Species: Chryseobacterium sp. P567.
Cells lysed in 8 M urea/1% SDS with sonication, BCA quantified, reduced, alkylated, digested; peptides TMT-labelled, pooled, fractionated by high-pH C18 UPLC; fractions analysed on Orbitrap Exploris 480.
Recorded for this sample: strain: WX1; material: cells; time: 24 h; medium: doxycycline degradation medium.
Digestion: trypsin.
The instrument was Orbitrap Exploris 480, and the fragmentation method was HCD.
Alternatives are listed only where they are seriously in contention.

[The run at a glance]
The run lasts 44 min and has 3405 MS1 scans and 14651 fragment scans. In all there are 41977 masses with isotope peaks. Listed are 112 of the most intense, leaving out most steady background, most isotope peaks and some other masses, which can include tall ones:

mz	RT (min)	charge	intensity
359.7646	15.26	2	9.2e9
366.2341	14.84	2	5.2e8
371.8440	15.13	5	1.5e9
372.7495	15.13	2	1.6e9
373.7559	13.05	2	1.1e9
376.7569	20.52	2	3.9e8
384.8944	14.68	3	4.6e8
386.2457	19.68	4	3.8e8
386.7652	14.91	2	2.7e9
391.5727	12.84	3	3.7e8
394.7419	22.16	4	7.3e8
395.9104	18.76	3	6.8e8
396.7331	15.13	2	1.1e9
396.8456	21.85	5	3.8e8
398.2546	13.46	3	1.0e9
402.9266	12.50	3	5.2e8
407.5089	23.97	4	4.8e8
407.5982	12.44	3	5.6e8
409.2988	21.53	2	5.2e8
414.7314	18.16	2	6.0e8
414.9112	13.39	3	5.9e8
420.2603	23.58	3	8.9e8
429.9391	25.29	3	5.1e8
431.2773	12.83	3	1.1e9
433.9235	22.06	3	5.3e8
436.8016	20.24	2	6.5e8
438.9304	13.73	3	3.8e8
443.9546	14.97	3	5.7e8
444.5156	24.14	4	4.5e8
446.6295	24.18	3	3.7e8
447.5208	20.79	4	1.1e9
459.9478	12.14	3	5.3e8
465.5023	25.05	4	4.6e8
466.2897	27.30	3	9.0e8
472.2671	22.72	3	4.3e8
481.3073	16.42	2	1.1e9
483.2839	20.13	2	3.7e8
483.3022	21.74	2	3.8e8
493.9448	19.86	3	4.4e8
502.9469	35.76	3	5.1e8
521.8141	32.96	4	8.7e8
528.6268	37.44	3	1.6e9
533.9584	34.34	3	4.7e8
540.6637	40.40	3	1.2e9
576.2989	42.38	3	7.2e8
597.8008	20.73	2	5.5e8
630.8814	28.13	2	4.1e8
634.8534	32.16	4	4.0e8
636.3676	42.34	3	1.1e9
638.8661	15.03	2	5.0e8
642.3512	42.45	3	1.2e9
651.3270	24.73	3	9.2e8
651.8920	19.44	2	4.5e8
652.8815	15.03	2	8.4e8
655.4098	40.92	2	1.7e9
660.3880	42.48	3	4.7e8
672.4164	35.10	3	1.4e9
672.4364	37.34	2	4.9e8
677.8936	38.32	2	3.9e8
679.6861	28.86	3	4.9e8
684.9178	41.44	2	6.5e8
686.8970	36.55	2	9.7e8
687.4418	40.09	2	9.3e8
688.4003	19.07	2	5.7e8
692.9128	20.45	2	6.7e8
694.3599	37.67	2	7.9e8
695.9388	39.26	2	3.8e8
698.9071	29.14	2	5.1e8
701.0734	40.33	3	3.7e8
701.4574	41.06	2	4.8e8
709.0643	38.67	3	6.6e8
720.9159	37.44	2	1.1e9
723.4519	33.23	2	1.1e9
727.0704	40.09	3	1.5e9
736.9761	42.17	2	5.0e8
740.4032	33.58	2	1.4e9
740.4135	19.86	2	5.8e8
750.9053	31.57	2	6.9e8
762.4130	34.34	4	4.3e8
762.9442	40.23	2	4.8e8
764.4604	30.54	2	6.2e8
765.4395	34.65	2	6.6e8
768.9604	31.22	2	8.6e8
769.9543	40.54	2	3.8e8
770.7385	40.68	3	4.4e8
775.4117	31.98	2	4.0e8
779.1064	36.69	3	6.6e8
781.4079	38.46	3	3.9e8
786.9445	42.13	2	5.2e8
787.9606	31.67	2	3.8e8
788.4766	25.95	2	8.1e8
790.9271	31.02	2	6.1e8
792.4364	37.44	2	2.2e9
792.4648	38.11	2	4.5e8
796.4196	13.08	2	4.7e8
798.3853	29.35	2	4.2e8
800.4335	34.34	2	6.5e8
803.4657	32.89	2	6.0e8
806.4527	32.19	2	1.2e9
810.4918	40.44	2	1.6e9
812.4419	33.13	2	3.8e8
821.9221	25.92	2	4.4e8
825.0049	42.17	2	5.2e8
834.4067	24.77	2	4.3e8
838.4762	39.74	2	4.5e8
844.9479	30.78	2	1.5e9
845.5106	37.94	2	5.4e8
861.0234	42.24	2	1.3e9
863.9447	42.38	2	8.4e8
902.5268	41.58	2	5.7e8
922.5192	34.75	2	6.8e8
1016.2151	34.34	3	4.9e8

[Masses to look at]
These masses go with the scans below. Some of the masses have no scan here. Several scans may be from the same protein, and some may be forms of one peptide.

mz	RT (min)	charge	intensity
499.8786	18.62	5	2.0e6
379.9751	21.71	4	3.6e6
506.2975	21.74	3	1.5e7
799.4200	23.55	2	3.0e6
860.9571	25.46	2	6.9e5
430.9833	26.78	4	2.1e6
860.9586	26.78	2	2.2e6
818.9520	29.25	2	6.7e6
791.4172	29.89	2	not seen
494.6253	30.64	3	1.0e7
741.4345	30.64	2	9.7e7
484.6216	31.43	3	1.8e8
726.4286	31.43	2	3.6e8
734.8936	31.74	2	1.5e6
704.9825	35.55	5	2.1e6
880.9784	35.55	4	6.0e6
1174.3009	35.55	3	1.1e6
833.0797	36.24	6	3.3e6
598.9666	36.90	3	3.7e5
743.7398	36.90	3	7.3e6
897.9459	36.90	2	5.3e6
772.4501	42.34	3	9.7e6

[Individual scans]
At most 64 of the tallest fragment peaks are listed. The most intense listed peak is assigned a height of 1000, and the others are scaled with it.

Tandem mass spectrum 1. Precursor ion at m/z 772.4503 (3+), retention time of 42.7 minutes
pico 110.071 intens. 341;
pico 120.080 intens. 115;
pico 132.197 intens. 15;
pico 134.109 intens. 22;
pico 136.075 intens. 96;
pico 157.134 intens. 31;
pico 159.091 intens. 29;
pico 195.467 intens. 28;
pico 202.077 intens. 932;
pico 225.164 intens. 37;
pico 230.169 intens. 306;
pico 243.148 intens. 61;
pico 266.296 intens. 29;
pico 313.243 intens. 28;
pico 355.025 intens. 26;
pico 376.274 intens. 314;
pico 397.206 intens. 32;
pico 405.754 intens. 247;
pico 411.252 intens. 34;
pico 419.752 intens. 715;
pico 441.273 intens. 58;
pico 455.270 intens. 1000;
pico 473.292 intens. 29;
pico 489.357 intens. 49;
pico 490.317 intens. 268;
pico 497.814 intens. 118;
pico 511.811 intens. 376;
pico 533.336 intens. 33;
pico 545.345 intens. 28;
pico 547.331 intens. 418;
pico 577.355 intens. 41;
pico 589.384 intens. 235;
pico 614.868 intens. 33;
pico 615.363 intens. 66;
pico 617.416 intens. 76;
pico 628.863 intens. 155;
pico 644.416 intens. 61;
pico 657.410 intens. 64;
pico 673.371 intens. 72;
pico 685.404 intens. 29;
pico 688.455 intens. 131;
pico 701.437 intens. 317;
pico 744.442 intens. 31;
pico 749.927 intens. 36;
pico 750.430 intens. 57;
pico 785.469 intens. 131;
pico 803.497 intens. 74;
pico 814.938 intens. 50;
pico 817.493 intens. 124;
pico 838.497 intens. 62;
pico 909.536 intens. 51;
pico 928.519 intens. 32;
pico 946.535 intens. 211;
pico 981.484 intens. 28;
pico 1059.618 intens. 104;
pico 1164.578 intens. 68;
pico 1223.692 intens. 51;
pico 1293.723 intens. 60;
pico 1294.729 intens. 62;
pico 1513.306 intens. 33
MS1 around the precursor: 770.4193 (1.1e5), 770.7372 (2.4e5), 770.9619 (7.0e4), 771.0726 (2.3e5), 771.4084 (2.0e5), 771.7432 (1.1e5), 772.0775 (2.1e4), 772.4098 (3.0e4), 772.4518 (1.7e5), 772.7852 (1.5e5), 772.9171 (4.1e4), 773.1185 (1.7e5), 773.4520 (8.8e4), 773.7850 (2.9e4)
What each peak is: y1 +K(+229.16) at 376.274, y2 +N at 490.317, y3 +V at 589.384, y4 +V at 688.455, y5 +E at 817.493, y6 +E at 946.535, y7 +I at 1059.618, y9 +AY at 1293.723, b3 +(+229.16)-ITT at 545.345, b4 +V at 644.416, b5 +G at 701.437, b6 +H at 838.497, b6++ at 419.752, b7 +A at 909.536, b7++ at 455.270, b8++ +I at 511.811, b9++ +A at 547.331, b10++ +Y at 628.863, b11++ +I at 685.404, b12++ +E at 749.927, y2-NH3 at 473.292, y6-H2O at 928.519, imm. H at 110.071, imm. Y at 136.075, whole tag at 230.169, b12++ iso1 at 750.430, y9 iso1 at 1294.729
Peptide: (+229.16)-ITTVGHAIAYIEEVVNK(+229.16), probability 0.99
From: Acyl carrier protein (acpP, A0A0N0IUJ0, Chryseobacterium indologenes)

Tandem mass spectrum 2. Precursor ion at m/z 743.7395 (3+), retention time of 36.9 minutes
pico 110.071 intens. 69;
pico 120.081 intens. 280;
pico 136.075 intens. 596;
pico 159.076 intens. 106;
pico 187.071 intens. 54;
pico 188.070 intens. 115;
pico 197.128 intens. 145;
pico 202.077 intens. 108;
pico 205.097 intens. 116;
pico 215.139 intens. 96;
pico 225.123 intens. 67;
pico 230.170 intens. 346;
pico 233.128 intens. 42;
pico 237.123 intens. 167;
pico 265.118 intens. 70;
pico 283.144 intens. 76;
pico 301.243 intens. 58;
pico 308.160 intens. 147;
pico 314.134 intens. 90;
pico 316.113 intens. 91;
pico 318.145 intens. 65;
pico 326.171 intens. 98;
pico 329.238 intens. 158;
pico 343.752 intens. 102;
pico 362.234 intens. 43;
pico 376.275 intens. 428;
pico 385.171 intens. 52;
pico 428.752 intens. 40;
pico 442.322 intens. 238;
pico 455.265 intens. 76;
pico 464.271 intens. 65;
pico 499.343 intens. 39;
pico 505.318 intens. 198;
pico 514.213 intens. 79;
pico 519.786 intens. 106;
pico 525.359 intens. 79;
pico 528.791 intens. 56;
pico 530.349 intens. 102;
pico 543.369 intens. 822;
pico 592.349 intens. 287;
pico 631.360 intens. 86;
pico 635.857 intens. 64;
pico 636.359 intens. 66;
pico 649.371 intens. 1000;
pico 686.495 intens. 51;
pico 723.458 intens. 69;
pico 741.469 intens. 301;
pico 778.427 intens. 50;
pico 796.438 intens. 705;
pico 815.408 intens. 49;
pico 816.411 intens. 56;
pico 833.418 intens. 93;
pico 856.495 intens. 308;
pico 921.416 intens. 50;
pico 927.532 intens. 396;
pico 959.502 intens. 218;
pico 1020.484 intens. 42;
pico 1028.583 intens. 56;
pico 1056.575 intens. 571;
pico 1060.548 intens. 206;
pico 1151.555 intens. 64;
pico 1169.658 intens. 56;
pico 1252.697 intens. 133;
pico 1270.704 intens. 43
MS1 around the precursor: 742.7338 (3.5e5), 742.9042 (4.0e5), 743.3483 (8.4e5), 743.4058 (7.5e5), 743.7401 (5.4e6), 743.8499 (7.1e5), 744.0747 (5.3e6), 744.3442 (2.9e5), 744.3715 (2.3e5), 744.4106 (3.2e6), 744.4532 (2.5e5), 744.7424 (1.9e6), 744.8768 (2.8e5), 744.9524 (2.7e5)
What each peak is: y1 +K(+229.16) at 376.275, y2 +E at 505.318, y3 +S at 592.349, y4 +G at 649.371, y5 +F at 796.438, y6 +Y at 959.502, y7 +T at 1060.548, b1 +(+229.16)-V at 329.238, b2 +I at 442.322, b3 +T at 543.369, b5 +PT at 741.469, b6 +N(+0.98) at 856.495, b7 +A at 927.532, b8 +E at 1056.575, b9 +I at 1169.658, b10 +T at 1270.704, y4-H2O at 631.360, y5-H2O at 778.427, b3-H2O at 525.359, b5-H2O at 723.458, b10-H2O at 1252.697, a1 at 301.243, a8 at 1028.583, int(N(+0.98)A-CO) at 159.076, int(N(+0.98)A) at 187.071, int(IT-H2O) at 197.128, int(FG) at 205.097, int(IT) at 215.139, int(TY-CO) at 237.123, int(TY) at 265.118, int(PTN(+0.98)) at 314.134, int(N(+0.98)AE) at 316.113, int(PTN(+0.98)A) at 385.171, int(PTN(+0.98)AE) at 514.213, imm. F at 120.081, imm. Y at 136.075, whole tag at 230.170
Peptide: (+229.16)-VITPTN(+0.98)AEITYFGSEK(+229.16), probability 0.99
From: Cytochrome c oxidase accessory protein CcoG (ccoG, A0A411DLJ7, Chryseobacterium indologenes)

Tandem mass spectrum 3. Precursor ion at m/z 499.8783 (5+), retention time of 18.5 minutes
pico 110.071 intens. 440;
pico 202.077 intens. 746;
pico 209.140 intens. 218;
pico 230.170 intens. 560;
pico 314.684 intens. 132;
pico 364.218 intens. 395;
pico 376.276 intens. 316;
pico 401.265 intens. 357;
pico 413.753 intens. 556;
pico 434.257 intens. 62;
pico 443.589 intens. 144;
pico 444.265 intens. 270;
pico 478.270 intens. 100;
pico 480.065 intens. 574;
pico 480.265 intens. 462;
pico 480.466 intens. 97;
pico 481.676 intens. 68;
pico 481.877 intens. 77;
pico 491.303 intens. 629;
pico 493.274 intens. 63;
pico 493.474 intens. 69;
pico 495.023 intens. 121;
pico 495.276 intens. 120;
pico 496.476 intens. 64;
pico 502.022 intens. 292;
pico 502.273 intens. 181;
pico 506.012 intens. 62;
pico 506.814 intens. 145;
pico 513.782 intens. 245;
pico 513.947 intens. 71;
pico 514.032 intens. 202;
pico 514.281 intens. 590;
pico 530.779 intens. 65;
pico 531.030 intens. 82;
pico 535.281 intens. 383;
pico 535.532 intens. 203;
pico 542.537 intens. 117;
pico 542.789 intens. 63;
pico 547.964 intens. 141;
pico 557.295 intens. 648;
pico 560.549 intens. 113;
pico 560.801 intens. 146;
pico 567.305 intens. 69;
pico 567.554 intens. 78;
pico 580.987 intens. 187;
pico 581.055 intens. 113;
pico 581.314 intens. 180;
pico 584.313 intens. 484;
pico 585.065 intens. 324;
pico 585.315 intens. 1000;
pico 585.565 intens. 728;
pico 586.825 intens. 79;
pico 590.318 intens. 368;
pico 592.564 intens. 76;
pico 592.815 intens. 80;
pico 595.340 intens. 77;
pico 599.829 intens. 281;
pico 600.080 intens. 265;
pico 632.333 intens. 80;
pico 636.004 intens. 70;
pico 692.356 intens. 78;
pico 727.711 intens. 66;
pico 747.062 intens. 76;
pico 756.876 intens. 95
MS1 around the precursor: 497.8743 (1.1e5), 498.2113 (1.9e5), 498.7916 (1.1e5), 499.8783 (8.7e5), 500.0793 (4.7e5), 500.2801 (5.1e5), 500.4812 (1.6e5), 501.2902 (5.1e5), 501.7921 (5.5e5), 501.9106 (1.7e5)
What each peak is: y4++ at 364.218, y5++ +V at 413.753, y6++ +E at 478.270, y8++ +PD at 584.313, b2 +(+229.16)-VD at 444.265, b3++ +K(+229.16) at 401.265, b5++ +PN at 506.814, b6++ +C(+57.02) at 586.825, b7+++ +R at 443.589, b9+++ +PD at 514.281, b10+++ +E at 557.295, b11+++ +V at 590.318, b12+++ +H at 636.004, parent-NH3^5 at 496.476, imm. H at 110.071, whole tag at 230.170
Peptide: (+229.16)-VDK(+229.16)PNC(+57.02)RPDEVHDK(+229.16)V, probability 0.98
From: Large ribosomal subunit assembly factor BipA (typA, A0A411DHI4, Chryseobacterium indologenes)

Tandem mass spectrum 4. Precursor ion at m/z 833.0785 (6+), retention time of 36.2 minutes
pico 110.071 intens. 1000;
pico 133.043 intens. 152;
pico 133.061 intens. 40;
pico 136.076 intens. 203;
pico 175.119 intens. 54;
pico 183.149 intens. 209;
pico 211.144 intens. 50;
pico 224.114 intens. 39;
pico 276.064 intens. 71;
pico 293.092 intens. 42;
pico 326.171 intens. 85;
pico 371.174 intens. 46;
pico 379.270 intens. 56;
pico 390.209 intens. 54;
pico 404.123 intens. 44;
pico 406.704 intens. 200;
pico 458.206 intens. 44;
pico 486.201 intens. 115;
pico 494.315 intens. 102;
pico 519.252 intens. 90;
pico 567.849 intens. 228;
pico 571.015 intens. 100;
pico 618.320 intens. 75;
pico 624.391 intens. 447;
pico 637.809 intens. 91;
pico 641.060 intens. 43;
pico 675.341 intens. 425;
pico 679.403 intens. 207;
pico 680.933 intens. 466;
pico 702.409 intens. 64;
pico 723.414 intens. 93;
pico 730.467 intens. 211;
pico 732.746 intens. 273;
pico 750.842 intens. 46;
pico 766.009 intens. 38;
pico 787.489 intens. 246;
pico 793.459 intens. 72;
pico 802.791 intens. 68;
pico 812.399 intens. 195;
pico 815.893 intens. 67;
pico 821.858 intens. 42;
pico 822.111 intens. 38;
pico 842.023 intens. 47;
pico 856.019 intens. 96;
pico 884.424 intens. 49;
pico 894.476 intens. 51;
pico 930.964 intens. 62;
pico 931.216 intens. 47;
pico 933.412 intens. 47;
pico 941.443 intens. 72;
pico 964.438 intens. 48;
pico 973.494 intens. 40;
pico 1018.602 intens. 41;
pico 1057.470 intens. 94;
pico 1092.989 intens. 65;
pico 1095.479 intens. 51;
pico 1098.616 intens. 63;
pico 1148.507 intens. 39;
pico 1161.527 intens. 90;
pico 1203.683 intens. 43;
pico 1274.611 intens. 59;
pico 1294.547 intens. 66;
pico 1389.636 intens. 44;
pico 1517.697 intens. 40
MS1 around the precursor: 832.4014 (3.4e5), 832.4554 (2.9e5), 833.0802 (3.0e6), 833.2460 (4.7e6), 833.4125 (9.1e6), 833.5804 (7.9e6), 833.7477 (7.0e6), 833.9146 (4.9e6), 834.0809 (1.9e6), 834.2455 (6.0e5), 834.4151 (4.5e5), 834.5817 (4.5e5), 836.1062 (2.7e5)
What each peak is: y1 +R at 175.119, y3 +NT at 390.209, y4 +E at 519.252, y5 +V at 618.320, y6 +G at 675.341, y7 +H at 812.399, y7++ at 406.704, y8 +E at 941.443, y10 +GY at 1161.527, y11 +L at 1274.611, y11++ at 637.809, y12 +D at 1389.636, y13 +Q at 1517.697, y14++ +L at 815.893, y15++ +H at 884.424, y16++ +C(+57.02) at 964.438, y18++ +GE at 1057.470, y19++ +A at 1092.989, y22++ +C(+57.02)DQ at 1294.547, y24+++ +PI at 933.412, b3++ +(+229.16)-K(+229.16)AV at 379.270, b5++ +TE at 494.315, b6++ +F at 567.849, b7++ +L at 624.391, b8++ +L at 680.933, b9++ +V at 730.467, b10++ +N at 787.489, b11++ +H at 856.019, b11+++ at 571.015, b13+++ +PL at 641.060, b14++ +D at 1018.602, b14+++ at 679.403, b15++ +C(+57.02) at 1098.616, b15+++ at 732.746, b17++ +PI at 1203.683, b17+++ at 802.791, b19+++ +C(+57.02)D at 894.476, y13-NH3++ at 750.842, y20-NH3++ at 1148.507, int(PL-CO) at 183.149, int(PL) at 211.144, int(DC(+57.02)) at 276.064, int(PLD) at 326.171, int(C(+57.02)PI) at 371.174, int(C(+57.02)DQ) at 404.123, int(PLDC(+57.02)) at 486.201, imm. H at 110.071, imm. C(cam) at 133.043, imm. Y at 136.076
Peptide: (+229.16)-K(+229.16)AVTEFLLVNHPLDC(+57.02)PIC(+57.02)DQAGEC(+57.02)HLQDLGYEHGVENTR, probability 0.99
From: 2Fe-2S iron-sulfur cluster binding domain-containing protein (EU348_14180, A0A411DPI6, Chryseobacterium indologenes)

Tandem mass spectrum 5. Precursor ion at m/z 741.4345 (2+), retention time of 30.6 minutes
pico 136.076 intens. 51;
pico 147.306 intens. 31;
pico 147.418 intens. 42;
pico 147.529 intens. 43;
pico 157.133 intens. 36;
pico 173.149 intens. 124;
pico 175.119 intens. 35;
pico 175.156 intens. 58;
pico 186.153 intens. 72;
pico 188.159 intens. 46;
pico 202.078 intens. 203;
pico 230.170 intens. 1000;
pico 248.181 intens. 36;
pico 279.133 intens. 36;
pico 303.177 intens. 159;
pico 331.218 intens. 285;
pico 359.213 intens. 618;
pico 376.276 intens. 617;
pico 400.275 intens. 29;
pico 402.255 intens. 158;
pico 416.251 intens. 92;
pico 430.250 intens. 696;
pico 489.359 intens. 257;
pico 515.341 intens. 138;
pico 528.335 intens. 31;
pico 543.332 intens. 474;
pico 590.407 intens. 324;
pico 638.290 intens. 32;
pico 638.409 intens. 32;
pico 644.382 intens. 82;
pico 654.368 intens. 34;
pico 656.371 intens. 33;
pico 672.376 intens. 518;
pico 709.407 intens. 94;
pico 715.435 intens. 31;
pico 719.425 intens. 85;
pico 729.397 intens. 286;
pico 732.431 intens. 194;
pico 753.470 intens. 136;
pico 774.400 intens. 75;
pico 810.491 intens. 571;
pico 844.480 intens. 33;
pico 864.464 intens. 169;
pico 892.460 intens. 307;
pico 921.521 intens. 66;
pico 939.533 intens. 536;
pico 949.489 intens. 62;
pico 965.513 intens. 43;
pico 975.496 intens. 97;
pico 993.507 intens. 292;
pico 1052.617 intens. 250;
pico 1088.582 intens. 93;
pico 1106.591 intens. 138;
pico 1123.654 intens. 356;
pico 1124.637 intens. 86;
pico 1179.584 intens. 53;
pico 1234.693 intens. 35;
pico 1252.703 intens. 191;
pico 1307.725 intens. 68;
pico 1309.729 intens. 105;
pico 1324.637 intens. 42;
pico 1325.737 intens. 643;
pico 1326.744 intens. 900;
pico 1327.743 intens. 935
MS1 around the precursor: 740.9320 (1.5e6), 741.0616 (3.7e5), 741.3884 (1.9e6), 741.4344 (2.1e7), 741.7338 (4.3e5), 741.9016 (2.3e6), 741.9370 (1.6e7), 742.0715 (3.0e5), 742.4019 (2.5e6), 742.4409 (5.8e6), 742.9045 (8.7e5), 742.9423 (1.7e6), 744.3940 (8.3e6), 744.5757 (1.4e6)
What each peak is: y1 +K(+229.16) at 376.276, y2 +L at 489.359, y3 +T at 590.407, y4 +Y at 753.470, y5 +G at 810.491, y6 +E at 939.533, y7 +I at 1052.617, y8 +A at 1123.654, b1 +(+229.16)-E at 359.213, b2 +A at 430.250, b3 +I at 543.332, b4 +E at 672.376, b5 +G at 729.397, b6 +Y at 892.460, b7 +T at 993.507, b8 +L at 1106.591, y6-H2O at 921.521, b4-H2O at 654.368, b7-H2O at 975.496, b8-H2O at 1088.582, a1 at 331.218, a2 at 402.255, a3 at 515.341, a4 at 644.382, a6 at 864.464, a7 at 965.513, parent-H2O++ at 732.431, imm. Y at 136.076, whole tag at 230.170
Peptide: (+229.16)-EAIEGYTLK(+229.16), probability 0.99
From: Long-chain fatty acid--CoA ligase (EU348_10520, A0A411DMK1, Chryseobacterium indologenes)

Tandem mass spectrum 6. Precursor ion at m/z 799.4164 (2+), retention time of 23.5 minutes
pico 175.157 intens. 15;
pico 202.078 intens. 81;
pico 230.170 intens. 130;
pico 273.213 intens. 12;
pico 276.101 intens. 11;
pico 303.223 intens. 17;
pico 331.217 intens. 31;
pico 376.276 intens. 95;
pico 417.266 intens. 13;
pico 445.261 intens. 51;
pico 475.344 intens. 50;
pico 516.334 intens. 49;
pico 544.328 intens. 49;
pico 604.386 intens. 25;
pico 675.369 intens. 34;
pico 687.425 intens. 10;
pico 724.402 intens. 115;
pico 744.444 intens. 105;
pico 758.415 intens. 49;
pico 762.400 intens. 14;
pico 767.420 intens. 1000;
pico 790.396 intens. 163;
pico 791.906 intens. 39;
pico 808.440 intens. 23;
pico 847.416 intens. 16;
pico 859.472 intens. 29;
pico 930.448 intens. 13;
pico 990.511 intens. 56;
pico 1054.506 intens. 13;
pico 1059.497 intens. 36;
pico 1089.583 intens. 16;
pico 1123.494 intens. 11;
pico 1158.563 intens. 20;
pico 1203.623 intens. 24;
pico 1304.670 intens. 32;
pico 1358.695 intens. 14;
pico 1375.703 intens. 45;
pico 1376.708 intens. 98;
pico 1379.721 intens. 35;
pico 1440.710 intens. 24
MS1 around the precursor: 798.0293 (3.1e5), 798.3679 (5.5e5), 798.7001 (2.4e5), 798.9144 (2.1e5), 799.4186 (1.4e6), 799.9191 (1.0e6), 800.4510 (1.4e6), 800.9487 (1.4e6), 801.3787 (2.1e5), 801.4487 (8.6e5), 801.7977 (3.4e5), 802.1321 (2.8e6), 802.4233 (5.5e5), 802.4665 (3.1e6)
What each peak is: y1 +K(+229.16) at 376.276, y2 +V at 475.344, y3 +E at 604.386, y5 +GM(+15.99) at 808.440, y7 +MD at 1054.506, b1 +(+229.16)-T at 331.217, b2 +N at 445.261, b3 +V at 544.328, b4 +M at 675.369, b5 +D at 790.396, b6 +G at 847.416, b8 +M(+15.99)E at 1123.494, y4-CH4SO at 687.425, y5-CH4SO at 744.444, y6-CH4SO at 859.472, y7-CH4SO at 990.511, y8-CH4SO at 1089.583, y9-CH4SO at 1203.623, b7-CH4SO at 930.448, b8-CH4SO at 1059.497, b9-CH4SO at 1158.563, a1 at 303.223, a2 at 417.266, a3 at 516.334, a5 at 762.400, parent-CH4SO++ at 767.420, whole tag at 230.170
Peptide: (+229.16)-TNVMDGM(+15.99)EVK(+229.16), probability 0.99
From: 2Fe-2S iron-sulfur cluster binding domain-containing protein (EU348_14180, A0A411DPI6, Chryseobacterium indologenes)

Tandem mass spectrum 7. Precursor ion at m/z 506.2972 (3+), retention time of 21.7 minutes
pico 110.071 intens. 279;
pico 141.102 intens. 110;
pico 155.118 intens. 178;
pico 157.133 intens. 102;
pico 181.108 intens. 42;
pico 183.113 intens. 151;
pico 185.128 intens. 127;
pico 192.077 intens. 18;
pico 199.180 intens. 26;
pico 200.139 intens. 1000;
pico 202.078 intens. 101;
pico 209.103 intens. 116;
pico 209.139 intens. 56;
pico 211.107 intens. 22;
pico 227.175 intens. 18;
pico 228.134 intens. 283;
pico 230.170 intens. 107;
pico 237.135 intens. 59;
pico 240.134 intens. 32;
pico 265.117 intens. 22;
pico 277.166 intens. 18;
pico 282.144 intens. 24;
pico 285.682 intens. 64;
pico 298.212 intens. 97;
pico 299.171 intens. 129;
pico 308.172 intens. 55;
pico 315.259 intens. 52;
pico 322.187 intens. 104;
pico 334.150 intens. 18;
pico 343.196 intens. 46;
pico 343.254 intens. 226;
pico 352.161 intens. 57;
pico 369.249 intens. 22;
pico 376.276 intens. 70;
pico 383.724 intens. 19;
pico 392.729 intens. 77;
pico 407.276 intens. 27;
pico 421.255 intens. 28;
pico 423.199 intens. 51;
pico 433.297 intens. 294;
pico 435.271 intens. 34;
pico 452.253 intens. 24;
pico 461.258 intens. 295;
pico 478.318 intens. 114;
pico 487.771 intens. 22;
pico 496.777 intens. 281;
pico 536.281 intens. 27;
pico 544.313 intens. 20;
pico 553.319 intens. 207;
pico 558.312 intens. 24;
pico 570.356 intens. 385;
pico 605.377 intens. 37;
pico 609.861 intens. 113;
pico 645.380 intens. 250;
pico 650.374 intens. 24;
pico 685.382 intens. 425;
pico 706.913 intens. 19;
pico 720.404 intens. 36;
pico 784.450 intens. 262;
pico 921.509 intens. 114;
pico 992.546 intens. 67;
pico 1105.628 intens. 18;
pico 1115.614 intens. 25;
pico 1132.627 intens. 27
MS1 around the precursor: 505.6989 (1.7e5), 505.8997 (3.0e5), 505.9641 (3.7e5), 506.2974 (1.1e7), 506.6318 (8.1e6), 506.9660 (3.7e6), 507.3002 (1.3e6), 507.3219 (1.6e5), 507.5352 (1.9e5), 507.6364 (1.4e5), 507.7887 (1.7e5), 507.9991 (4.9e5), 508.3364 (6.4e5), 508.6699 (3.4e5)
What each peak is: y1 +K(+229.16) at 376.276, y2 +G at 433.297, y3 +H at 570.356, y3++ at 285.682, y4 +D at 685.382, y4++ at 343.196, y5 +V at 784.450, y5++ at 392.729, y6 +H at 921.509, y6++ at 461.258, y7 +A at 992.546, y7++ at 496.777, y8 +I at 1105.628, y8++ at 553.319, y9++ +I at 609.861, y10++ +A at 645.380, b2 +NI at 228.134, b3 +A at 299.171, y3-NH3++ at 277.166, y5-H2O++ at 383.724, y6-H2O++ at 452.253, y7-H2O++ at 487.771, y8-H2O++ at 544.313, b2-NH3 at 211.107, b3-NH3 at 282.144, a2 at 200.139, int(IA-CO) at 157.133, int(AH-CO) at 181.108, int(IA) at 185.128, int(II-CO) at 199.180, int(AH) at 209.103, int(HV-CO) at 209.139, int(II) at 227.175, int(HV) at 237.135, int(IAI) at 298.212, int(AHV) at 308.172, int(IAH) at 322.187, int(HVD) at 352.161, int(AIIA) at 369.249, int(IAHV) at 421.255, int(AHVD) at 423.199, int(IIAH) at 435.271, imm. H at 110.071, whole tag at 230.170
Peptide: NIAIIAHVDHGK(+229.16), probability 0.99
From: Large ribosomal subunit assembly factor BipA (typA, A0A411DHI4, Chryseobacterium indologenes)

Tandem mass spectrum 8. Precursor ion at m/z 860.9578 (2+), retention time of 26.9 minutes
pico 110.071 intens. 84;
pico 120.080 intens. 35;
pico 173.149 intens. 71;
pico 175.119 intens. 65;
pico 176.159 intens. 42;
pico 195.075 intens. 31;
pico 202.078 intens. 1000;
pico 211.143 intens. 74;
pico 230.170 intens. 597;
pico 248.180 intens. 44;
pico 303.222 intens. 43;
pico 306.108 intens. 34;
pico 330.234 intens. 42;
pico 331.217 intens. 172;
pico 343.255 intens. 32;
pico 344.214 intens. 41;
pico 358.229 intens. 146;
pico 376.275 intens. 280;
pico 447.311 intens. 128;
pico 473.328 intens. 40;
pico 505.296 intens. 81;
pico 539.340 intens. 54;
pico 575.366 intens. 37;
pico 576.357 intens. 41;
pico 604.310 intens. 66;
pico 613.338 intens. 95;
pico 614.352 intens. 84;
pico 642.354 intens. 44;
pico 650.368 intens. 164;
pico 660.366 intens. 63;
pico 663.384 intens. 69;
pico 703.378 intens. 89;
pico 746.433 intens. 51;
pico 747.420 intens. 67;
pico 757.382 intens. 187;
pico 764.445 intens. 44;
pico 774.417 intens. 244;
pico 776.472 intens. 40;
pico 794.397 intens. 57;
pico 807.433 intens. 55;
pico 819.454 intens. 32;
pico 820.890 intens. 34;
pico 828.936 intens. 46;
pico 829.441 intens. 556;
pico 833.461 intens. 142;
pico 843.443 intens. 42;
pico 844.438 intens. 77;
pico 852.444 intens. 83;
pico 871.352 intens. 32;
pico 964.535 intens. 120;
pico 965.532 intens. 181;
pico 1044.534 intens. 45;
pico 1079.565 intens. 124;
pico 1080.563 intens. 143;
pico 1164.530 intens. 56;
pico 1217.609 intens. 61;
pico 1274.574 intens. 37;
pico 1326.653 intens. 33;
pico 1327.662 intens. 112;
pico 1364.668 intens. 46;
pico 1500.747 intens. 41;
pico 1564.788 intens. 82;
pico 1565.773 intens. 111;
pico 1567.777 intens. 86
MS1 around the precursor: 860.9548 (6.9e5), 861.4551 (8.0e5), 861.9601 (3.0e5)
What each peak is: y1 +K(+229.16) at 376.275, y2 +A at 447.311, y3 +E at 576.357, y4 +S at 663.384, y5 +L at 776.472, y7 +GM at 964.535, y8 +N(+0.98) at 1079.565, b1 +(+229.16)-Q at 358.229, b2 +F at 505.296, b3 +H at 642.354, b4 +N(+0.98) at 757.382, a1 at 330.234, a3 at 614.352, parent-NH3++ at 852.444, imm. H at 110.071, imm. F at 120.080, whole tag at 230.170, y8 iso1 at 1080.563
Peptide: (+229.16)-QFHN(+0.98)GMLSEAK(+229.16), probability 0.90
From: TolC family protein (EU348_05805, A0A411DK44, Chryseobacterium indologenes)

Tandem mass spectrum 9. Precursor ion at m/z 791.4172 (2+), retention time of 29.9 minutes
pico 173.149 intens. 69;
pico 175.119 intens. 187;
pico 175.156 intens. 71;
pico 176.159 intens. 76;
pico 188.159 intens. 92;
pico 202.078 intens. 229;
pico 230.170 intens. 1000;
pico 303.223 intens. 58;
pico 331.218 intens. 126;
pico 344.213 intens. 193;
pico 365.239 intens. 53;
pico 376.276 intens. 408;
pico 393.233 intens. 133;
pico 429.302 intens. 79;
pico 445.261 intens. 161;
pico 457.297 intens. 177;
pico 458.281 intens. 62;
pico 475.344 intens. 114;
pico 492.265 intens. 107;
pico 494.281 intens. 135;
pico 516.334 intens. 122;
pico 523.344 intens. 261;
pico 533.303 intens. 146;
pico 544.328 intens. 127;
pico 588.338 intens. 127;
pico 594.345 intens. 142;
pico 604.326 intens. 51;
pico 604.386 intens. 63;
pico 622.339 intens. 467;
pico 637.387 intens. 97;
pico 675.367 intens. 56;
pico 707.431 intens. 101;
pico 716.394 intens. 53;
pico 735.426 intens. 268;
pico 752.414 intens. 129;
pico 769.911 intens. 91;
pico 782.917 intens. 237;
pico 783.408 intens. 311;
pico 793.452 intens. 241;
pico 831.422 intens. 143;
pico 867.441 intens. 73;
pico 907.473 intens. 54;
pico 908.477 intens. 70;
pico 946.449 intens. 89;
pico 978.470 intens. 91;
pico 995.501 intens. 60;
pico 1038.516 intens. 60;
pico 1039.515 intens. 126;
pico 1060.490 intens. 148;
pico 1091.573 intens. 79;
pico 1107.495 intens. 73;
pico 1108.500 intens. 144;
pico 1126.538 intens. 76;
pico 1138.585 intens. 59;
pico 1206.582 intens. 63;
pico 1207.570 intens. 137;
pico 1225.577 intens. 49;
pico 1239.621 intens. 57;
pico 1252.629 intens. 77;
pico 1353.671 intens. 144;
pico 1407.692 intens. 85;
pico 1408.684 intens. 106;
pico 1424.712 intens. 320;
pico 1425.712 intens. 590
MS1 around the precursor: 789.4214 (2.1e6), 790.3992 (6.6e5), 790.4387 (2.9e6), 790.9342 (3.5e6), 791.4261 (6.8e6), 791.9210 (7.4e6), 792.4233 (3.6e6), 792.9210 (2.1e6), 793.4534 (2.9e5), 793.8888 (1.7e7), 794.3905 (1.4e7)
Against scan 6, this peptide measures about 16.00 Da lighter. Recurring here: scan 6's b1, b2, b3, b4, y1, y2 and y3. Moved by the same mass: that scan's b8 to 1107.495, y7 to 1038.516.
What each peak is: y1 +K(+229.16) at 376.276, y2 +V at 475.344, y3 +E at 604.386, y4 +M at 735.426, y6 +DG at 907.473, y7 +M at 1038.516, b1 +(+229.16)-T at 331.218, b2 +N at 445.261, b3 +V at 544.328, b4 +M at 675.367, b8 at 1107.495, a1 at 303.223, a3 at 516.334, whole tag at 230.170
Peptide: (+229.16)-TNVMDGMEVK(+229.16), probability 0.90
From: 2Fe-2S iron-sulfur cluster binding domain-containing protein (EU348_14180, A0A411DPI6, Chryseobacterium indologenes)

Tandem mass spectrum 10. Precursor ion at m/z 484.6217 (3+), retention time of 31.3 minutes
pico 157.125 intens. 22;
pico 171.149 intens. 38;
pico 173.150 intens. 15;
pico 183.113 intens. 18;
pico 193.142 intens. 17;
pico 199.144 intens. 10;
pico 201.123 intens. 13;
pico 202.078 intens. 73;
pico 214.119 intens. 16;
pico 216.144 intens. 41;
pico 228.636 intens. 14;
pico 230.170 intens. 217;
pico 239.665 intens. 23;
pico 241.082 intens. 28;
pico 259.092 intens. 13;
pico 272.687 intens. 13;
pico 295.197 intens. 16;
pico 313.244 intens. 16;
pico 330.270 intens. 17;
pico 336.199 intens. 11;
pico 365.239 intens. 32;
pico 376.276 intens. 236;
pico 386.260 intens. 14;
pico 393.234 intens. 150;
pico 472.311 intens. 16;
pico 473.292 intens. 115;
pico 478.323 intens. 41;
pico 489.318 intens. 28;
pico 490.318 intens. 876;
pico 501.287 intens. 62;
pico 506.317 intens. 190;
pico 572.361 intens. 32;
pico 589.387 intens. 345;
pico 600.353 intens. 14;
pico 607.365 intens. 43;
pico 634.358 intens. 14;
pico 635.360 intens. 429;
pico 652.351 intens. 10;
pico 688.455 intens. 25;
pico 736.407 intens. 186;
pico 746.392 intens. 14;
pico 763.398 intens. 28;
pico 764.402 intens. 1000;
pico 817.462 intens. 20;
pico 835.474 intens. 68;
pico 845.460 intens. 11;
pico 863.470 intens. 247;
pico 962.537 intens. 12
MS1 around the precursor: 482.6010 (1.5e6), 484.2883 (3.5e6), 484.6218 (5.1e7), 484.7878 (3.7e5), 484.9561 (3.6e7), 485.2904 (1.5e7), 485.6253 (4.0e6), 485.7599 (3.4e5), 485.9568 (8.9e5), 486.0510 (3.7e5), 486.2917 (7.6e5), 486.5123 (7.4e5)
Against scan 1, the neutral mass is about 863.49 Da lighter. Shared peaks include scan 1's y1, y2, y3 and y4.
What each peak is: y1 +K(+229.16) at 376.276, y2 +N at 490.318, y3 +V at 589.387, y3++ at 295.197, y4 +V at 688.455, b1 +(+229.16)-Y at 393.234, b2 +I at 506.317, b3 +E at 635.360, b4 +E at 764.402, b5 +V at 863.470, b6 +V at 962.537, y2-H2O at 472.311, y2-NH3 at 473.292, y3-NH3 at 572.361, b4-H2O at 746.392, b5-H2O at 845.460, a1 at 365.239, a2 at 478.323, a3 at 607.365, a4 at 736.407, a5 at 835.474, int(VV-CO) at 171.149, int(VV) at 199.144, int(VN) at 214.119, int(EE-H2O) at 241.082, int(EE) at 259.092, whole tag at 230.170
Peptide: (+229.16)-YIEEVVNK(+229.16), probability 0.99
From: Acyl carrier protein (acpP, A0A0N0IUJ0, Chryseobacterium indologenes)

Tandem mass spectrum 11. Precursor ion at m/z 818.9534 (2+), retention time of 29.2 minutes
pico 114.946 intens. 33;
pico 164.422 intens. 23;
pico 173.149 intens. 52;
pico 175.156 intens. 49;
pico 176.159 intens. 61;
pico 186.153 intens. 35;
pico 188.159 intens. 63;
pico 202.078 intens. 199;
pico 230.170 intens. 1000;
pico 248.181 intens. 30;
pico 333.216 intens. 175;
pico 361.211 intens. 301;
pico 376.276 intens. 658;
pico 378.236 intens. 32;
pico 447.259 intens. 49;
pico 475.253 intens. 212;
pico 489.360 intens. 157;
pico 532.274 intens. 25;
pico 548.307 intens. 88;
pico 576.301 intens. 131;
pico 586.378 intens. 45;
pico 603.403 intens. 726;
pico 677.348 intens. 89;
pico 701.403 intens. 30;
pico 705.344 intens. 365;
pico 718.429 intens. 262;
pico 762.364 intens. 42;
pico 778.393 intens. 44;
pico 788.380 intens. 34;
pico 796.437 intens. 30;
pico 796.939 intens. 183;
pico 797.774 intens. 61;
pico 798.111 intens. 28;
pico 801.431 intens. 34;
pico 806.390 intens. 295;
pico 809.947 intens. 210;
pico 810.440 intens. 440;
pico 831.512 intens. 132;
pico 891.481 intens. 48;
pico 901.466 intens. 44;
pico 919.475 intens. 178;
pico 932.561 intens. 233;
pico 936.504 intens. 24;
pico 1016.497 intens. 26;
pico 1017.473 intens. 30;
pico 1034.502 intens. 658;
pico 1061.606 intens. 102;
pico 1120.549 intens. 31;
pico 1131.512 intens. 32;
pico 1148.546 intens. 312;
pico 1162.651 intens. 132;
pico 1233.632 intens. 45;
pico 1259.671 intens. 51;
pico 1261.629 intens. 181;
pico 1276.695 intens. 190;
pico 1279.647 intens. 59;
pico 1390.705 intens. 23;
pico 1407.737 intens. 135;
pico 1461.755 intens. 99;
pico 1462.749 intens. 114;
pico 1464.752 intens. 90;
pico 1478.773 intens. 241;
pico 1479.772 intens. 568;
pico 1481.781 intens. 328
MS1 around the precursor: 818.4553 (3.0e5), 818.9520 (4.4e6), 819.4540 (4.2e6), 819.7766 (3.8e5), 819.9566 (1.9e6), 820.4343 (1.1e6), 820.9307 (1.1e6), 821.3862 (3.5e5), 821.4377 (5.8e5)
What each peak is: y1 +K(+229.16) at 376.276, y2 +I at 489.360, y3 +N at 603.403, y4 +D at 718.429, y5 +I at 831.512, y6 +T at 932.561, y7 +E at 1061.606, y8 +T at 1162.651, y9 +N at 1276.695, b1 +(+229.16)-M at 361.211, b2 +N at 475.253, b3 +T at 576.301, b4 +E at 705.344, b5 +T at 806.390, b6 +I at 919.475, b7 +D at 1034.502, b8 +N at 1148.546, b9 +I at 1261.629, y3-NH3 at 586.378, y4-NH3 at 701.403, y9-NH3 at 1259.671, b5-H2O at 788.380, b6-H2O at 901.466, b7-H2O at 1016.497, b7-NH3 at 1017.473, b8-NH3 at 1131.512, a1 at 333.216, a2 at 447.259, a3 at 548.307, a4 at 677.348, a5 at 778.393, a6 at 891.481, a8 at 1120.549, a9 at 1233.632, parent-H2O++ at 809.947, parent-NH3++ at 810.440, whole tag at 230.170
Peptide: (+229.16)-MNTETIDNIK(+229.16), probability 0.99
From: Cyclohexane-1-carbonyl-CoA dehydrogenase (AOB46_12260, A0A0N0ZWH3, Chryseobacterium indologenes)

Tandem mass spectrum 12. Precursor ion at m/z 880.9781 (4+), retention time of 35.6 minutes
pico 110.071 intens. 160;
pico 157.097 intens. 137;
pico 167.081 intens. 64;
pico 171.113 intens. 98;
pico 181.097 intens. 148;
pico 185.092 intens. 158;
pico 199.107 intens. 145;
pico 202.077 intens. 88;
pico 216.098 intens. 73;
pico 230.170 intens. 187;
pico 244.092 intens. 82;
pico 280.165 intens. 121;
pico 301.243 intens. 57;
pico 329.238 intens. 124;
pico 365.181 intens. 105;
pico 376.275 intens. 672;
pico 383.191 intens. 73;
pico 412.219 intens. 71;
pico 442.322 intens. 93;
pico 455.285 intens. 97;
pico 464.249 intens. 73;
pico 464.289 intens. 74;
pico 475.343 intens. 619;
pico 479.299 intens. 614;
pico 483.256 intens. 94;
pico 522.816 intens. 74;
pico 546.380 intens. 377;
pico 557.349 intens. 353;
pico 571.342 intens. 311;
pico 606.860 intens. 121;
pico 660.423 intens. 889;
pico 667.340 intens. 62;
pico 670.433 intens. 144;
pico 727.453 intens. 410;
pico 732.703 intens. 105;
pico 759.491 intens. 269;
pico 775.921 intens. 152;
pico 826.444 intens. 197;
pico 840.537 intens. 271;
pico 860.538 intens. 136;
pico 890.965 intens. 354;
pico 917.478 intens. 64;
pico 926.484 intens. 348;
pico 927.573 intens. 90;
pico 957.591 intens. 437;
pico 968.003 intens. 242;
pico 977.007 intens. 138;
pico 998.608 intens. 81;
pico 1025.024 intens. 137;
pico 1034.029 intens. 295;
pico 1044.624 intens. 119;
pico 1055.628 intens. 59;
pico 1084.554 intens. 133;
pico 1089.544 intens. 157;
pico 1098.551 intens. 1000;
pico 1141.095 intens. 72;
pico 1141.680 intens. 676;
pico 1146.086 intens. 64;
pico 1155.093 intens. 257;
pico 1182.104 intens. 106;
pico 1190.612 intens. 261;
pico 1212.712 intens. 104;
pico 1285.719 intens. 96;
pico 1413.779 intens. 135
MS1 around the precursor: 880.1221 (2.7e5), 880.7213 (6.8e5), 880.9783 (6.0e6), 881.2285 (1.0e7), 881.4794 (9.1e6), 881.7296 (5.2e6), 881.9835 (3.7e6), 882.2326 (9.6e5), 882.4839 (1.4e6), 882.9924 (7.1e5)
What each peak is: y1 +K(+229.16) at 376.275, y2 +V at 475.343, y3 +A at 546.380, y4 +N at 660.423, y5 +V at 759.491, y6 +T at 860.538, y7 +P at 957.591, y7++ at 479.299, y8 +S at 1044.624, y8++ at 522.816, y9 +P at 1141.680, y9++ at 571.342, y10 +A at 1212.712, y10++ at 606.860, b1 +(+229.16)-V at 329.238, b2 +I at 442.322, b3 +D at 557.349, b4 +L at 670.433, b5 +G at 727.453, b6 +L at 840.537, b7 +S at 927.573, b8 +A at 998.608, b9 +G at 1055.628, b18++ at 1034.029, b19++ +E at 1098.551, b19+++ at 732.703, b20++ +I at 1155.093, b21++ +A at 1190.612, b16-NH3++ at 917.478, b17-NH3++ at 968.003, b18-H2O++ at 1025.024, b19-H2O++ at 1089.544, b20-H2O++ at 1146.086, b21-NH3++ at 1182.104, a1 at 301.243, int(PS-CO) at 157.097, int(PS-H2O) at 167.081, int(LG) at 171.113, int(PT-H2O) at 181.097, int(PS) at 185.092, int(PT) at 199.107, int(SAG) at 216.098, int(PSPT) at 383.191, int(PTVN) at 412.219, int(PTVNA) at 483.256, imm. H at 110.071, whole tag at 230.170
Peptide: (+229.16)-VIDLGLSAGAER(+0.98)HTEATN(+0.98)EIAPSPTVNAVK(+229.16), probability 0.99
From: a variant or close relative of TolC family protein (EU348_05805, A0A411DK44, Chryseobacterium indologenes)

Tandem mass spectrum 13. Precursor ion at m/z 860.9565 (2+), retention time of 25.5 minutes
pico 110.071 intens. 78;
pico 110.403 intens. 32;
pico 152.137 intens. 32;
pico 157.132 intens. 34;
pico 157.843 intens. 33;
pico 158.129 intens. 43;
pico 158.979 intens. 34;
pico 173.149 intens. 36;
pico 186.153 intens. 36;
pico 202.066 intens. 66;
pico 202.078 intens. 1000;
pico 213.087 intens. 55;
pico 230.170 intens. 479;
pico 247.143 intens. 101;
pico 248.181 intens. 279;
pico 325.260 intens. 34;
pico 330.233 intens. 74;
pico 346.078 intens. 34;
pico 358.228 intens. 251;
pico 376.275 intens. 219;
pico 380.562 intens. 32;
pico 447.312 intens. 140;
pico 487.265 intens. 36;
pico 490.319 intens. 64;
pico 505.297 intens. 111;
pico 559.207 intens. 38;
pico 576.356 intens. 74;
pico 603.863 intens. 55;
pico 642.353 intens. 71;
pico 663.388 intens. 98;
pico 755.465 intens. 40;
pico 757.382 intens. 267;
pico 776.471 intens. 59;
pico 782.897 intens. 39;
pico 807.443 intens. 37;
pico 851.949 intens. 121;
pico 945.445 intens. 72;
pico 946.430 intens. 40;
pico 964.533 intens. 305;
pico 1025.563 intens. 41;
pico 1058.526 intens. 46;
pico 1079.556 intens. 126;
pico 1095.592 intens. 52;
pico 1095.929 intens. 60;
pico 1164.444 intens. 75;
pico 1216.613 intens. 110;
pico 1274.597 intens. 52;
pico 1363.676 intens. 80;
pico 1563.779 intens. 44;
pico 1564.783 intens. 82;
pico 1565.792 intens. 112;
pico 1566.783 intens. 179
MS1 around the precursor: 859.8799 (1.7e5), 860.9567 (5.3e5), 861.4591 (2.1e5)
The same precursor as scan 8. Recurring here: scan 8's b4, y1, y2, y3, y4, y5, y7 and y8.
What each peak is: y1 +K(+229.16) at 376.275, y2 +A at 447.312, y3 +E at 576.356, y4 +S at 663.388, y5 +L at 776.471, y7 +GM at 964.533, y8 +N(+0.98) at 1079.556, y9 +H at 1216.613, y10 +F at 1363.676, b1 +(+229.16)-Q at 358.228, b2 +F at 505.297, b3 +H at 642.353, b4 +N(+0.98) at 757.382, b6 +GM at 945.445, b7 +L at 1058.526, b9 +SE at 1274.597, a1 at 330.233, parent-H2O++ at 851.949, imm. H at 110.071, whole tag at 230.170
Peptide: (+229.16)-QFHN(+0.98)GMLSEAK(+229.16), probability 0.99
From: TolC family protein (EU348_05805, A0A411DK44, Chryseobacterium indologenes)

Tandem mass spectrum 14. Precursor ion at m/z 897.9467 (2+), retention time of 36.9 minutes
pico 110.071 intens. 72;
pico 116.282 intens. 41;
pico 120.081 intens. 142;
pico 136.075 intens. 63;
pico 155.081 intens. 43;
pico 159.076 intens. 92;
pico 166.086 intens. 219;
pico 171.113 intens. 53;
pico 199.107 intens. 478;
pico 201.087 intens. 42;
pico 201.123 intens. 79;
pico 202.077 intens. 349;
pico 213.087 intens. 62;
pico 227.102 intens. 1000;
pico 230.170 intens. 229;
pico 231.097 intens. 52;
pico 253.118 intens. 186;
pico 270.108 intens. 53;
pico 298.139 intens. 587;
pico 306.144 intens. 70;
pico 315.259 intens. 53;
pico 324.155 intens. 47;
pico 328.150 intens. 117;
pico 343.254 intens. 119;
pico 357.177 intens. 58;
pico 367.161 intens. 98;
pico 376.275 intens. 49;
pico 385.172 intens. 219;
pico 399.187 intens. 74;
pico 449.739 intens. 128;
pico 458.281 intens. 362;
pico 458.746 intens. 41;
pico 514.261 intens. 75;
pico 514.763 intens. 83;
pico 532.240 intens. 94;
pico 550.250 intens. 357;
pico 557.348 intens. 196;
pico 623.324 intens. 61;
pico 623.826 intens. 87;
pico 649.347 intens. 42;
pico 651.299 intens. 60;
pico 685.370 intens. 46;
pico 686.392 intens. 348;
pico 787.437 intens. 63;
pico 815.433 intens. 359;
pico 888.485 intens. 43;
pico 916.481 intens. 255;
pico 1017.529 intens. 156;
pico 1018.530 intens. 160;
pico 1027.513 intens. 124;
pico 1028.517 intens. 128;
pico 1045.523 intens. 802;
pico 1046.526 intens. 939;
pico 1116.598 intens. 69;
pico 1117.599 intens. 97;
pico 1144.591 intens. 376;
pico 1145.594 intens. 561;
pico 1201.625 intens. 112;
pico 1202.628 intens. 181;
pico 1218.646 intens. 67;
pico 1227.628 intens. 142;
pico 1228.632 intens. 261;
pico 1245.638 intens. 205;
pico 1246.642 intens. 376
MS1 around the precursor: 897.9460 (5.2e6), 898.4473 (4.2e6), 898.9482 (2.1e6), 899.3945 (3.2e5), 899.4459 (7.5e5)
What each peak is: y1 +F at 166.086, y2 +S at 253.118, y3 +A at 324.155, y5 +PE at 550.250, y6 +T at 651.299, b1 +(+229.16)-L at 343.254, b2 +D at 458.281, b3 +V at 557.348, b4 +E at 686.392, b5 +E at 815.433, b6 +T at 916.481, b7 +E at 1045.523, b8 +V at 1144.591, b9 +T at 1245.638, y3-H2O at 306.144, y5-H2O at 532.240, b7-H2O at 1027.513, b9-H2O at 1227.628, a1 at 315.259, a5 at 787.437, a6 at 888.485, a7 at 1017.529, a8 at 1116.598, int(PEA) at 298.139, int(TPE) at 328.150, int(PEAS) at 385.172, int(TPEA) at 399.187, imm. F at 120.081, whole tag at 230.170, a7 iso1 at 1018.530, b7-H2O iso1 at 1028.517, b7 iso1 at 1046.526
Peptide: (+229.16)-LDVEETEVTPEASF, probability 0.99
From: Acyl carrier protein (acpP, A0A0N0IUJ0, Chryseobacterium indologenes)

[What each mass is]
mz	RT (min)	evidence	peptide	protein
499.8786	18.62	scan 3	(+229.16)-VDK(+229.16)PNC(+57.02)RPDEVHDK(+229.16)V	typA
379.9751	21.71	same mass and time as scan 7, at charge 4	NIAIIAHVDHGK(+229.16)	typA
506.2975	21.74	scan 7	NIAIIAHVDHGK(+229.16)	typA
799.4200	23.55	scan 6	(+229.16)-TNVMDGM(+15.99)EVK(+229.16)	2Fe-2S iron-sulfur cluster binding domain-containing protein (A0A411DPI6)
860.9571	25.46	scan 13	(+229.16)-QFHN(+0.98)GMLSEAK(+229.16)	TolC family protein (A0A411DK44)
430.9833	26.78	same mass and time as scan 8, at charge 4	(+229.16)-QFHN(+0.98)GMLSEAK(+229.16)	TolC family protein (A0A411DK44)
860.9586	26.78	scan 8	(+229.16)-QFHN(+0.98)GMLSEAK(+229.16)	TolC family protein (A0A411DK44)
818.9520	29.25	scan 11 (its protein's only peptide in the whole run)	(+229.16)-MNTETIDNIK(+229.16)	Cyclohexane-1-carbonyl-CoA dehydrogenase (A0A0N0ZWH3) (rests on one peptide)
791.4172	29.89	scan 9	(+229.16)-TNVMDGMEVK(+229.16)	2Fe-2S iron-sulfur cluster binding domain-containing protein (A0A411DPI6)
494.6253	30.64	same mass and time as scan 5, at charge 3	(+229.16)-EAIEGYTLK(+229.16)	Long-chain fatty acid--CoA ligase (A0A411DMK1)
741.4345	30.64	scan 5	(+229.16)-EAIEGYTLK(+229.16)	Long-chain fatty acid--CoA ligase (A0A411DMK1)
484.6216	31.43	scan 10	(+229.16)-YIEEVVNK(+229.16)	acpP
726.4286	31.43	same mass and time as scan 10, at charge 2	(+229.16)-YIEEVVNK(+229.16)	acpP
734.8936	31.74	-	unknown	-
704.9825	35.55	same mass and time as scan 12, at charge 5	(+229.16)-VIDLGLSAGAER(+0.98)HTEATN(+0.98)EIAPSPTVNAVK(+229.16)	a variant or close relative of TolC family protein (A0A411DK44)
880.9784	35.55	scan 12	(+229.16)-VIDLGLSAGAER(+0.98)HTEATN(+0.98)EIAPSPTVNAVK(+229.16)	a variant or close relative of TolC family protein (A0A411DK44)
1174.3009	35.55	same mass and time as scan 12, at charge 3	(+229.16)-VIDLGLSAGAER(+0.98)HTEATN(+0.98)EIAPSPTVNAVK(+229.16)	a variant or close relative of TolC family protein (A0A411DK44)
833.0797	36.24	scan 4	(+229.16)-K(+229.16)AVTEFLLVNHPLDC(+57.02)PIC(+57.02)DQAGEC(+57.02)HLQDLGYEHGVENTR	2Fe-2S iron-sulfur cluster binding domain-containing protein (A0A411DPI6)
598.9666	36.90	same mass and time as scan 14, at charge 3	(+229.16)-LDVEETEVTPEASF	acpP
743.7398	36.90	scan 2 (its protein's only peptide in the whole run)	(+229.16)-VITPTN(+0.98)AEITYFGSEK(+229.16)	ccoG (rests on one peptide)
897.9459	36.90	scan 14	(+229.16)-LDVEETEVTPEASF	acpP
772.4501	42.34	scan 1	(+229.16)-ITTVGHAIAYIEEVVNK(+229.16)	acpP

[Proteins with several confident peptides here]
- Scans 1, 10 and 14: 3 peptides of Acyl carrier protein (acpP, A0A0N0IUJ0, Chryseobacterium indologenes). These scans cover residues 16-29 and 63-79 of its 79 residues.
- Scans 3 and 7: 2 peptides of Large ribosomal subunit assembly factor BipA (typA, A0A411DHI4, Chryseobacterium indologenes). These scans cover residues 6-17 and 129-143 of its 601 residues.
- Scans 4, 6 and 9: 2 peptides of 2Fe-2S iron-sulfur cluster binding domain-containing protein (EU348_14180, A0A411DPI6, Chryseobacterium indologenes). These scans cover residues 81-90 and 102-140 of its 332 residues.
- Scans 8, 12 and 13: 2 peptides of TolC family protein (EU348_05805, A0A411DK44, Chryseobacterium indologenes) or of its close relatives.